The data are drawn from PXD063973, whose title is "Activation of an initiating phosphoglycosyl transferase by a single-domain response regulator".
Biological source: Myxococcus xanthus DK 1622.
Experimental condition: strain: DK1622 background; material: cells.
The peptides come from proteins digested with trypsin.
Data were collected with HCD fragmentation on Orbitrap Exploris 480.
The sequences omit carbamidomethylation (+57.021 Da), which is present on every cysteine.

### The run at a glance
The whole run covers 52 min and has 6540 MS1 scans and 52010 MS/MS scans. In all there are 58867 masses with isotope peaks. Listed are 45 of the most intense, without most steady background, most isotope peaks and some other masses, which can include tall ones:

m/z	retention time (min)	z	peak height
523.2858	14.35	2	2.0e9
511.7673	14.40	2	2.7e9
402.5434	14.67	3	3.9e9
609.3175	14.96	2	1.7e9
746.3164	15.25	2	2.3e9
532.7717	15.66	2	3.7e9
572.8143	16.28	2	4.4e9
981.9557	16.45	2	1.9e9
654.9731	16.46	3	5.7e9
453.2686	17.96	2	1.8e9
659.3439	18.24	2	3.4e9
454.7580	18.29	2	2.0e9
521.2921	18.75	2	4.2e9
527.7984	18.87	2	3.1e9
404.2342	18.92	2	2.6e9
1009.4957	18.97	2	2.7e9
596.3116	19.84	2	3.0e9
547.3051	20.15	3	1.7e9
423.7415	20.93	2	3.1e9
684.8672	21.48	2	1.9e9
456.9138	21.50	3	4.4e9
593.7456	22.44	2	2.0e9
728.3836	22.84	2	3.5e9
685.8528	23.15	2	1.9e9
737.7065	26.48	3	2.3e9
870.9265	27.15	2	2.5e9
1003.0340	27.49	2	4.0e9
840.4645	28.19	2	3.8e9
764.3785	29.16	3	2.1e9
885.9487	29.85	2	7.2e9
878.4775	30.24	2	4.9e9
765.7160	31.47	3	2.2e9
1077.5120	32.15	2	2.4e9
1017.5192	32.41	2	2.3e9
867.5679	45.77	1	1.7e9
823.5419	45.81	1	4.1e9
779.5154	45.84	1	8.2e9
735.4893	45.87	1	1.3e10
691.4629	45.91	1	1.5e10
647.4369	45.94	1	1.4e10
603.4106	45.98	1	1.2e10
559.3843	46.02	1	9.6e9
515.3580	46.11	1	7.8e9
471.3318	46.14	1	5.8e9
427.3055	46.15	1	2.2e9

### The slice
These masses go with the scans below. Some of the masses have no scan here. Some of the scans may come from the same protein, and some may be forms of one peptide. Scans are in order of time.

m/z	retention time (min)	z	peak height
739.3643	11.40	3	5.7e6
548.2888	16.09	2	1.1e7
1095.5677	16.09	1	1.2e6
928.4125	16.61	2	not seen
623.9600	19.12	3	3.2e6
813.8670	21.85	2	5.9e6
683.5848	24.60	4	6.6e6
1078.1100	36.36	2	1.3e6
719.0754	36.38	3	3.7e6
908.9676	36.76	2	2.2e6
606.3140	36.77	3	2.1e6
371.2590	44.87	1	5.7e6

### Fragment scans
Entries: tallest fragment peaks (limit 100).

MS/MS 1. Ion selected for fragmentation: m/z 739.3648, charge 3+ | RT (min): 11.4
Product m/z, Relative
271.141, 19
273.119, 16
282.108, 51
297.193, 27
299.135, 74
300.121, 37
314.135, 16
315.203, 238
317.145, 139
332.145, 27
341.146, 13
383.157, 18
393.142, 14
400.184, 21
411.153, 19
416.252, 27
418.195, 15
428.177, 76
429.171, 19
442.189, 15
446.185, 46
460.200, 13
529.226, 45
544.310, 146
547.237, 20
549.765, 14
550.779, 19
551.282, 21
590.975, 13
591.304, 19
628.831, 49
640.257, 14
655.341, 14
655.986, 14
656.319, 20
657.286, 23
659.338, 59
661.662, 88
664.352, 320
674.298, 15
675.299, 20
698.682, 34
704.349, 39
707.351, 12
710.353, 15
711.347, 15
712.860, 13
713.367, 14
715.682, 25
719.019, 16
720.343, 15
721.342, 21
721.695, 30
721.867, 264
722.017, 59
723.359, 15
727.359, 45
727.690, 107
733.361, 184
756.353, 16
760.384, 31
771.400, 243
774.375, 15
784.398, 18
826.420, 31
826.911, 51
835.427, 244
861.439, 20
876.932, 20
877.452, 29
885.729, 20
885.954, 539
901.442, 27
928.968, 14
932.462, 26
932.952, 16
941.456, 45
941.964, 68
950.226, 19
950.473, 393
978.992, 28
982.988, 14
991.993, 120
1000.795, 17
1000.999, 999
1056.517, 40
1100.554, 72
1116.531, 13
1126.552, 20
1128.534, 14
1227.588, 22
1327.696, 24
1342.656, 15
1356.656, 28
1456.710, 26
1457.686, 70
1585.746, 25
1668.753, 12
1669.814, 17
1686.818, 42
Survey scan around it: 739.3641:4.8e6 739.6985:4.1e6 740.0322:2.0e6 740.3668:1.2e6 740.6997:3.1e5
Assignments: y3 +PAK at 315.203, y4 +T at 416.252, y6 +GA at 544.310, y7 +N[Deamidated] at 659.338, y8 +T at 760.384, y9 +T at 861.439, y10 +A at 932.462, y12 +PA at 1100.554, y12 2+ at 550.779, y13 2+ +R at 628.831, y14 +A at 1327.696, y14 2+ at 664.352, y15 2+ +D at 721.867, y16 2+ +V at 771.400, y17 2+ +Q at 835.427, y18 2+ +T at 885.954, y19 2+ +E at 950.473, y20 2+ +T at 1000.999, y21 3+ +Q at 710.353, b3 +SQT at 317.145, b4 +E at 446.185, b5 +T at 547.237, b6 +Q at 675.299, b10 at 1116.531, b14 at 1456.710, y3-H2O at 297.193, y14-H2O 2+ at 655.341, y15-H2O 2+ at 712.860, y17-H2O 2+ at 826.420, y17-NH3 2+ at 826.911, y19-NH3 2+ at 941.964, y20-H2O 2+ at 991.993, y21-NH3 2+ at 1056.517, b3-H2O at 299.135, b3-NH3 at 300.121, b4-H2O at 428.177, b5-H2O at 529.226, b6-H2O at 657.286, b7-H2O at 756.353, b10-H2O 2+ at 549.765, b14-NH3 2+ at 720.343, a4 at 418.195, parent-H2O 3+ at 733.361, internal TET-H2O at 314.135, internal TET at 332.145, y12 2+ isotope at 551.282, y15-H2O 2+ isotope at 713.367
Peptide candidates: {"SQTETQVDARPAATTN[Deamidated]GATPAK": "99%"}
Protein: Tetratricopeptide repeat protein (MXAN_4870, Q1D2U5)

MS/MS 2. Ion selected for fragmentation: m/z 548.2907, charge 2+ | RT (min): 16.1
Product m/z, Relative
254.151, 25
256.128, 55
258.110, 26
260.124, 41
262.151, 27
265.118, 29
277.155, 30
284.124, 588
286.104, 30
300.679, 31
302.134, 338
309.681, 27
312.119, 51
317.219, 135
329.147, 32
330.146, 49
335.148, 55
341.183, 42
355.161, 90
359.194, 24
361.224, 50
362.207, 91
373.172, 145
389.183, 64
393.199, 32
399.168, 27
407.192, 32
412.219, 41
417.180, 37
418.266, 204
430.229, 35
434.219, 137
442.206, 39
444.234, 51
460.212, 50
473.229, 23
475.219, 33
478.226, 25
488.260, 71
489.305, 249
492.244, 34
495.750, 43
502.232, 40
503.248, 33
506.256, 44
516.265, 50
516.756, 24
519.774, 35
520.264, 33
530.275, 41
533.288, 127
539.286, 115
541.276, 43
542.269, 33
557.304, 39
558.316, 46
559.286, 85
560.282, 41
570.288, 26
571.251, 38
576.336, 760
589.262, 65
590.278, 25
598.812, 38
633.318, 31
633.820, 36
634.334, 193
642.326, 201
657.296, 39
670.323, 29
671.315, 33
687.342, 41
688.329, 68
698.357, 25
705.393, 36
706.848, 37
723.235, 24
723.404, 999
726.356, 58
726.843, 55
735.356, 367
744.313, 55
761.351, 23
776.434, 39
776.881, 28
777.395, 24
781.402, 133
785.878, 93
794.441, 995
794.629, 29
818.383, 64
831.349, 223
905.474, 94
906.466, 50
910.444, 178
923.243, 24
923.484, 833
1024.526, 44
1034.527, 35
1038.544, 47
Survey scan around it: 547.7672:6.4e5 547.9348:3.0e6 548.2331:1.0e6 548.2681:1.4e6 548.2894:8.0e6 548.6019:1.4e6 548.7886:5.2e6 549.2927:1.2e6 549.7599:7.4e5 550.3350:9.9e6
Assignments: y3 +VAK at 317.219, y4 +T at 418.266, y5 +A at 489.305, y6 +S at 576.336, y7 +F at 723.404, y7 2+ at 362.207, y8 +A at 794.441, y9 +E at 923.484, y10 +T at 1024.526, b3 +ATE at 302.134, b4 +A at 373.172, y7-H2O at 705.393, y8-H2O at 776.434, y9-H2O at 905.474, y9-NH3 at 906.466, b3-H2O at 284.124, b4-H2O at 355.161, b5-H2O at 502.232, b6-H2O at 589.262, b8-H2O at 761.351, parent-H2O 2+ at 539.286, internal SAT at 260.124, internal SATV at 359.194, internal FSAT at 407.192
Peptide candidates: {"ATEAFSATVAK": "90%"}
Protein: Tetratricopeptide repeat protein (MXAN_4870, Q1D2U5)
Probable second peptide in the scan: ATGESGTKEFTVVCR, 3+, precursor 547.93. Ions: y2 at 335.148, y3 at 434.219, y4 at 533.288, y5 at 634.334, y6 at 781.402, y7 at 910.444, y8 at 1038.544

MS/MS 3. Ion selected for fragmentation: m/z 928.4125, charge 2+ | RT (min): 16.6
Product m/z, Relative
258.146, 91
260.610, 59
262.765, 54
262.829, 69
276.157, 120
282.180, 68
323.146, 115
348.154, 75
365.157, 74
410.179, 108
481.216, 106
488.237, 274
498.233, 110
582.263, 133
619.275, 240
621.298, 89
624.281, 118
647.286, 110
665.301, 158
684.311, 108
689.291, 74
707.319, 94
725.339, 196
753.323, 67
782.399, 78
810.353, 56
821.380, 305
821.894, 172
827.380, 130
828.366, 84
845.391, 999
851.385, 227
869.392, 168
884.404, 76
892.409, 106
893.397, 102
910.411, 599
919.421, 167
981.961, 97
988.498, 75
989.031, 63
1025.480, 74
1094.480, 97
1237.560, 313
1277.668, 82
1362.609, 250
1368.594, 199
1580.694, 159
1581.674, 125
Assignments: y2 +EK at 276.157, y4 +PD at 488.237, y5 +M at 619.275, y11 at 1362.609, y13 2+ +YQ at 827.380, b8 at 1025.480, b10 +PD at 1237.560, b11 +M at 1368.594, b13 +PD at 1580.694, y2-H2O at 258.146, y10-H2O 2+ at 624.281, y14-NH3 2+ at 869.392, b3-H2O at 348.154, b6-NH3 at 689.291, b7-NH3 at 845.391, parent-H2O 2+ at 919.421
Peptide candidates: {"TTYQPDRYPDMPDEK": "90%"}
Protein: Tetratricopeptide repeat protein (MXAN_4870, Q1D2U5)

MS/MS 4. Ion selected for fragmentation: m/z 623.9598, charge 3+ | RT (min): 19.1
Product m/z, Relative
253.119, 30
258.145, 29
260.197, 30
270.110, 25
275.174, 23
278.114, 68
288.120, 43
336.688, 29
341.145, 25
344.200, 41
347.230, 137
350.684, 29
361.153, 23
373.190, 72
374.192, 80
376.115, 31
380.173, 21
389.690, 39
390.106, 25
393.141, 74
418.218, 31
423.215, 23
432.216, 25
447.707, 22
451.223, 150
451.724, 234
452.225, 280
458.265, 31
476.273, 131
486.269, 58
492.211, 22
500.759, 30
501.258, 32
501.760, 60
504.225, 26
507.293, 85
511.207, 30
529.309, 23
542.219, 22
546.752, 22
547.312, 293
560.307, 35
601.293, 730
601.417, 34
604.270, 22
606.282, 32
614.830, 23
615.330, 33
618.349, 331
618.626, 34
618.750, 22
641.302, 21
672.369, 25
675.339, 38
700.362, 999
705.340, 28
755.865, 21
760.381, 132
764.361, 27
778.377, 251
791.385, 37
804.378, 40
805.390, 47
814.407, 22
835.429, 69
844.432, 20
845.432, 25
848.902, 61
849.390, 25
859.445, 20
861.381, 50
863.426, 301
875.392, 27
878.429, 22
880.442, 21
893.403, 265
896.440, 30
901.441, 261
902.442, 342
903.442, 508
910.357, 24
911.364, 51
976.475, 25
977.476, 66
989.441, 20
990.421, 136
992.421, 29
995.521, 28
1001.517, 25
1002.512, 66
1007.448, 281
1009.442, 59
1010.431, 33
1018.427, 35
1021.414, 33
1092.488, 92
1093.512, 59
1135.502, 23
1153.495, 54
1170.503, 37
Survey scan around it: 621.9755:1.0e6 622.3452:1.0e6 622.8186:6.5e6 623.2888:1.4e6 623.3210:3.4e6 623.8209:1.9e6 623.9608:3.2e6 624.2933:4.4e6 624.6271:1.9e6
Assignments: y2 +LK at 260.197, y3 +S at 347.230, y4 +E at 476.273, y5 +A at 547.312, y6 +A at 618.349, y7 +C at 778.377, y7 2+ at 389.690, y8 +D at 893.403, y9 +N at 1007.448, y9 2+ at 504.225, y10 +Y at 1170.503, b3 +SRE at 373.190, b4 +L at 486.269, b5 +D at 601.293, b6 +V at 700.362, b6 2+ at 350.684, b7 +Y at 863.426, b7 2+ at 432.216, b8 +N at 977.476, b9 +D at 1092.488, b9 2+ at 546.752, y4-H2O at 458.265, y8-H2O at 875.392, y9-H2O at 989.441, y9-NH3 at 990.421, y10-NH3 at 1153.495, b7-H2O 2+ at 423.215, a6 at 672.369, a7 at 835.429, internal AES-H2O at 270.110, internal YN at 278.114, internal AES at 288.120, internal NDC at 390.106, internal YND at 393.141, internal DVYN at 492.211
Peptide candidates: {"SRELDVYNDCAAESLK": "99%"}
Protein: Tetratricopeptide repeat protein (MXAN_4870, Q1D2U5)

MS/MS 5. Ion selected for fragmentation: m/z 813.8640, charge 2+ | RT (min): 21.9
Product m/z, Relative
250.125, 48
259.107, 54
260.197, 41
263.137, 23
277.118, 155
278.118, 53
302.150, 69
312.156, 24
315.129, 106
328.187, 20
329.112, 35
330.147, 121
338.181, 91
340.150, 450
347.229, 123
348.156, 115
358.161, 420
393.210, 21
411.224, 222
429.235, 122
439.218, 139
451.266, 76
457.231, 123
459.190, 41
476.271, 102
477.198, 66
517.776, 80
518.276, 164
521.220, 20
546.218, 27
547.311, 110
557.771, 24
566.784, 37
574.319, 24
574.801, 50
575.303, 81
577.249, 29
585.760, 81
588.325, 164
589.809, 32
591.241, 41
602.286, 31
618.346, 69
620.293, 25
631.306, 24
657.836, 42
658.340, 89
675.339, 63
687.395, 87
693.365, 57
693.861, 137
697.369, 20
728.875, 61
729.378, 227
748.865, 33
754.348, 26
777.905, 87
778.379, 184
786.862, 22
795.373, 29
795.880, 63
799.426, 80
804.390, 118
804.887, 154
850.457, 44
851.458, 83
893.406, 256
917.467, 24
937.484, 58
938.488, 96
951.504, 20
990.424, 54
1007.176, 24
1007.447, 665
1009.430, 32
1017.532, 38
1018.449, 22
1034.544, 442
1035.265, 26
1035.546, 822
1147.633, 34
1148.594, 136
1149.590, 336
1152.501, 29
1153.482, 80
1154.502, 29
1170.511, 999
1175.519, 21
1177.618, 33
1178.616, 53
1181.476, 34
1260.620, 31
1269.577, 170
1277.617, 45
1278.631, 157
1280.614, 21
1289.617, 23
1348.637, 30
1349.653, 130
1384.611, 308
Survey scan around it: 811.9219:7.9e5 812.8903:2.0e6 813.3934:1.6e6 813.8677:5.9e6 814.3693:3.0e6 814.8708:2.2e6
Relative to scan 4, this peptide measures about 243.14 Da lighter. The peaks in common include scan 4's y3, y4, y5, y6, y7, y8, y9 and y10. Moved by the same mass: that scan's b7 to 620.293 (b5 here).
Assignments: y2 +LK at 260.197, y3 +S at 347.229, y4 +E at 476.271, y5 +A at 547.311, y6 +A at 618.346, y7 +C at 778.379, y8 +D at 893.406, y9 +N at 1007.447, y10 +Y at 1170.511, y10 2+ at 585.760, y11 +V at 1269.577, y12 +D at 1384.611, b3 +ELD at 358.161, b4 +V at 457.231, b5 +Y at 620.293, y9-NH3 at 990.424, y10-H2O at 1152.501, y10-NH3 at 1153.482, y10-NH3 2+ at 577.249, b3-H2O at 340.150, b4-H2O at 439.218, b5-H2O at 602.286, a4 at 429.235, internal VY at 263.137, internal LDV at 328.187
Peptide candidates: {"ELDVYNDCAAESLK": "90%"}
Protein: Tetratricopeptide repeat protein (MXAN_4870, Q1D2U5)
Probable second peptide in the scan: EFAENPSYVHLYR, 2+, precursor 812.89. Ions: b2 at 277.118, y2 at 338.181, b3 at 348.156, y3 at 451.266, b4 at 477.198, y4 at 588.325, b5 at 591.241, y5 at 687.395, y6 at 850.457, y7 at 937.484, y8 at 1034.544

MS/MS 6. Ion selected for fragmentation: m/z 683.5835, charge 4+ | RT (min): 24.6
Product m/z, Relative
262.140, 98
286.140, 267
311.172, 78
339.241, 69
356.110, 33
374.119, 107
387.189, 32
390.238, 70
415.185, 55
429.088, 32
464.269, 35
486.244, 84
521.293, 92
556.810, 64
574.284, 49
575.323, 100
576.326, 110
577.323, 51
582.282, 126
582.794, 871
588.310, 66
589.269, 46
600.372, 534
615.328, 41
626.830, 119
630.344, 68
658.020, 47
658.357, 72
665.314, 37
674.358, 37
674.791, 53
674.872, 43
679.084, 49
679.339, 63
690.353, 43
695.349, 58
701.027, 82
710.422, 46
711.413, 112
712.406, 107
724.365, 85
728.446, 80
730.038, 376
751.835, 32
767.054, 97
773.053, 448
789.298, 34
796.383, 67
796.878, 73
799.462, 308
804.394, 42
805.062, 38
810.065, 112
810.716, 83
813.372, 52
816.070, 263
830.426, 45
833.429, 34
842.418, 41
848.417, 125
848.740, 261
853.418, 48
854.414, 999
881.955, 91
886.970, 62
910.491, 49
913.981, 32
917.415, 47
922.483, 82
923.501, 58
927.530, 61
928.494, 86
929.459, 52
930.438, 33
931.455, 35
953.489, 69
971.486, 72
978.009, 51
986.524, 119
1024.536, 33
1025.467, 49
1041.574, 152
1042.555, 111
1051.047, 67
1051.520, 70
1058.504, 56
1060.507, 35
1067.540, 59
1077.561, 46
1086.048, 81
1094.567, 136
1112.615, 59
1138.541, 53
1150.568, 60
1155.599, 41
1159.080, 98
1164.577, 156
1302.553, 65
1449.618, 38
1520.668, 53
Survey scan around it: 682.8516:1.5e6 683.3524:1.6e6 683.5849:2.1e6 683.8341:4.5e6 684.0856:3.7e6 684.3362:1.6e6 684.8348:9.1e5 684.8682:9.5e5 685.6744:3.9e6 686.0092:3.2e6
Assignments: y2 +DK at 262.140, y3 +K at 390.238, y5 +PL at 600.372, y7 +AQ at 799.462, y8 +Q at 927.530, y8 2+ at 464.269, y9 +N at 1041.574, y9 2+ at 521.293, y10 +A at 1112.615, y10 2+ at 556.810, y11 2+ +F at 630.344, y14 2+ +RDE at 830.426, y15 2+ +L at 886.970, y16 2+ +A at 922.483, y16 3+ at 615.328, y17 2+ +Q at 986.524, y17 3+ at 658.020, y18 2+ +E at 1051.047, y18 3+ at 701.027, y19 2+ +S at 1094.567, y19 3+ at 730.038, y20 2+ +E at 1159.080, y20 3+ at 773.053, y21 3+ +E at 816.070, y22 3+ +D at 854.414, b3 +GLD at 286.140, b4 +E at 415.185, y6-H2O at 710.422, y6-NH3 at 711.413, y8-NH3 at 910.491, y9-NH3 at 1024.536, y16-NH3 2+ at 913.981, y17-NH3 2+ at 978.009, y19-NH3 2+ at 1086.048, y20-NH3 2+ at 1150.568, a4 at 387.189, parent-H2O 4+ at 679.084, parent-NH3 4+ at 679.339, internal PLK at 339.241, internal DEE-H2O at 356.110, internal DEE at 374.119, y17 3+ isotope at 658.357
Peptide candidates: {"GLDEESEQALRDEFANQAQPLKDK": "99%"}
Protein: Tetratricopeptide repeat protein (MXAN_4870, Q1D2U5)

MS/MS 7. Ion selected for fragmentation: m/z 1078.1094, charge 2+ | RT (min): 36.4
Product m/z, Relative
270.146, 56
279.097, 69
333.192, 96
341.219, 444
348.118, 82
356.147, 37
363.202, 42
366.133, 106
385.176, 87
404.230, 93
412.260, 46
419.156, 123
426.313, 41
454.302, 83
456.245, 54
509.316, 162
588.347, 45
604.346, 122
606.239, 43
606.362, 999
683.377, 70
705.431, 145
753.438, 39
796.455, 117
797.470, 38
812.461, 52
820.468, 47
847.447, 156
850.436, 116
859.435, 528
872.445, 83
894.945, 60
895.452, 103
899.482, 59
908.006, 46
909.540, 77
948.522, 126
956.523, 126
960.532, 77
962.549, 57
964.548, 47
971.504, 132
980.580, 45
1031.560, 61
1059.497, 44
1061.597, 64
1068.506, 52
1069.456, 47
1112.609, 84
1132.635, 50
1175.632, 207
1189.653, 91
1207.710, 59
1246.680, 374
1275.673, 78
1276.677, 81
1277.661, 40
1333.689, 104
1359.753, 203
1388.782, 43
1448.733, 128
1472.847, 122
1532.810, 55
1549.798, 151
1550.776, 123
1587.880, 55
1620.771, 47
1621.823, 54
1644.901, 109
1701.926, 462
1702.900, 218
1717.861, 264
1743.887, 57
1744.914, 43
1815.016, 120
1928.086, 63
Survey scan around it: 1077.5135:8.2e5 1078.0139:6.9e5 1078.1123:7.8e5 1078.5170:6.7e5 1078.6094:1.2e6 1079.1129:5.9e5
Assignments: y4 at 412.260, y5 +P at 509.316, y6 +P at 606.362, y7 +V at 705.431, y8 +D at 820.468, y9 +Q at 948.522, y10 +I at 1061.597, y11 +N at 1175.632, y12 +A at 1246.680, y13 +L at 1359.753, y14 +L at 1472.847, y15 +D at 1587.880, y16 +G at 1644.901, y17 +G at 1701.926, y18 +I at 1815.016, y18 2+ at 908.006, y19 +L at 1928.086, y19 2+ at 964.548, b3 +VQL at 341.219, b4 +I at 454.302, b7 +GGD at 683.377, b8 +L at 796.455, b9 +L at 909.540, b10 +A at 980.580, b12 +NI at 1207.710, y18-NH3 2+ at 899.482, internal PPPA at 363.202, internal IQDV at 456.245
Peptide candidates: {"VQLIGGDLLANIQDVPPPAPK": "99%"}
Protein: Tetratricopeptide repeat protein (MXAN_4870, Q1D2U5)
Probable second peptide in the scan: YDSAPATDGSGTALGWTVAWK, 2+, precursor 1077.51. Ions: b2 at 279.097, y2 at 333.192, b3 at 366.133, y3 at 404.230, y5 at 604.346, y7 at 847.447, y8 at 960.532, y12 at 1276.677, y13 at 1333.689, y17 at 1717.861

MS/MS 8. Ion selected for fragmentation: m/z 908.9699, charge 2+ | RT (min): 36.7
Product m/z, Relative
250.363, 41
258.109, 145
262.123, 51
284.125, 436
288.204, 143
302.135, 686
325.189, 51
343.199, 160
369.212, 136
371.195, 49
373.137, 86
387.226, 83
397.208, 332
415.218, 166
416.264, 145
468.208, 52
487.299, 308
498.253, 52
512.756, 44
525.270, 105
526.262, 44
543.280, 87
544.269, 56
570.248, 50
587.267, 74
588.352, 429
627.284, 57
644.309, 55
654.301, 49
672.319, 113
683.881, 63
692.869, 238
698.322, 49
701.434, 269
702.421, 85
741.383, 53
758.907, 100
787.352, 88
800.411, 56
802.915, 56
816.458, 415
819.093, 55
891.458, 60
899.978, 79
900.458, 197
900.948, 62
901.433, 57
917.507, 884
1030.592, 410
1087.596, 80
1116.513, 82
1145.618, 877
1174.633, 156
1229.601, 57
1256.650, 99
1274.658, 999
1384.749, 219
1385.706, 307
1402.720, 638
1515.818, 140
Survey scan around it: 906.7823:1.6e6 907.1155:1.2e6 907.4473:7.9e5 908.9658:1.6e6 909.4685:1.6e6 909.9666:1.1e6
Assignments: y2 +LR at 288.204, y3 +Q at 416.264, y4 +A at 487.299, y5 +T at 588.352, y6 +L at 701.434, y7 +D at 816.458, y8 +T at 917.507, y9 +L at 1030.592, y10 +D at 1145.618, y11 +E at 1274.658, y12 +Q at 1402.720, y13 +L at 1515.818, b3 +AET at 302.135, b4 +L at 415.218, b5 +Q at 543.280, b6 +E at 672.319, b7 +D at 787.352, b10 +LTD at 1116.513, b11 +L at 1229.601, y11-H2O at 1256.650, y12-NH3 at 1385.706, y12-H2O 2+ at 692.869, y14-NH3 2+ at 800.411, b3-H2O at 284.125, b4-H2O at 397.208, b5-H2O at 525.270, b6-H2O at 654.301, a4 at 387.226, parent-H2O 2+ at 899.978, parent-NH3 2+ at 900.458, internal QE at 258.109, internal TLQ-H2O at 325.189, internal TLQ at 343.199, internal LQE at 371.195, internal QED at 373.137
Peptide candidates: {"AETLQEDLTDLTAQLR": "99%"}
Protein: Tetratricopeptide repeat protein (MXAN_4870, Q1D2U5)

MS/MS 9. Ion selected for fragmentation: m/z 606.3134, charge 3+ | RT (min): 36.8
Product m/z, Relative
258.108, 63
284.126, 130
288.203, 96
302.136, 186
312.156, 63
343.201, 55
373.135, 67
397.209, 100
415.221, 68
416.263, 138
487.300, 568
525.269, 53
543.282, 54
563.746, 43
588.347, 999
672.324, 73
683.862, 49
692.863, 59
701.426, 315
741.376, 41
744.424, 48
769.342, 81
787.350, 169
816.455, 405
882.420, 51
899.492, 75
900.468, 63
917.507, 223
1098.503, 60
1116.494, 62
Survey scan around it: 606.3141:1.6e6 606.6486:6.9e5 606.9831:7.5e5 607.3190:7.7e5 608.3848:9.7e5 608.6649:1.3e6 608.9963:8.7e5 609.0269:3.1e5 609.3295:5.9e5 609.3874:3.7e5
Same neutral mass as scan 8, at another charge and at about the same time. The peaks in common include scan 8's b10, y2, y3, y4, y5, y6, y7 and y8.
Assignments: y2 +LR at 288.203, y3 +Q at 416.263, y4 +A at 487.300, y5 +T at 588.347, y6 +L at 701.426, y7 +D at 816.455, y8 +T at 917.507, b3 +AET at 302.136, b4 +L at 415.221, b5 +Q at 543.282, b6 +E at 672.324, b7 +D at 787.350, b10 +LTD at 1116.494, y8-H2O at 899.492, y8-NH3 at 900.468, y12-H2O 2+ at 692.863, b3-H2O at 284.126, b4-H2O at 397.209, b5-H2O at 525.269, b7-H2O at 769.342, b8-H2O at 882.420, b10-H2O at 1098.503, internal QE at 258.108, internal TLQ at 343.201, internal QED at 373.135
Peptide candidates: {"AETLQEDLTDLTAQLR": "99%"}
Protein: Tetratricopeptide repeat protein (MXAN_4870, Q1D2U5)

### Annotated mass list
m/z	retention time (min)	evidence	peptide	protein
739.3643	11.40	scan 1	SQTETQVDARPAATTN[Deamidated]GATPAK	Tetratricopeptide repeat protein (Q1D2U5)
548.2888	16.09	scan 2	ATEAFSATVAK	Tetratricopeptide repeat protein (Q1D2U5)
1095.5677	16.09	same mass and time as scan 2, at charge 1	ATEAFSATVAK	Tetratricopeptide repeat protein (Q1D2U5)
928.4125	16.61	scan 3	TTYQPDRYPDMPDEK	Tetratricopeptide repeat protein (Q1D2U5)
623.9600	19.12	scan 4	SRELDVYNDCAAESLK	Tetratricopeptide repeat protein (Q1D2U5)
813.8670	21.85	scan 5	ELDVYNDCAAESLK	Tetratricopeptide repeat protein (Q1D2U5)
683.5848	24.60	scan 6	GLDEESEQALRDEFANQAQPLKDK	Tetratricopeptide repeat protein (Q1D2U5)
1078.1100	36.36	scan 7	VQLIGGDLLANIQDVPPPAPK	Tetratricopeptide repeat protein (Q1D2U5)
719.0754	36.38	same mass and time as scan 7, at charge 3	VQLIGGDLLANIQDVPPPAPK	Tetratricopeptide repeat protein (Q1D2U5)
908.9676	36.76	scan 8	AETLQEDLTDLTAQLR	Tetratricopeptide repeat protein (Q1D2U5)
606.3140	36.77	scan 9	AETLQEDLTDLTAQLR	Tetratricopeptide repeat protein (Q1D2U5)
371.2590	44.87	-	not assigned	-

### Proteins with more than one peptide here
- Scans 1, 2, 3, 4, 5, 6, 7, 8 and 9: 8 peptides of Tetratricopeptide repeat protein (MXAN_4870, Q1D2U5). These scans cover residues 1065-1115, 1119-1133, 1140-1160 and 1169-1206 of its 1218 residues.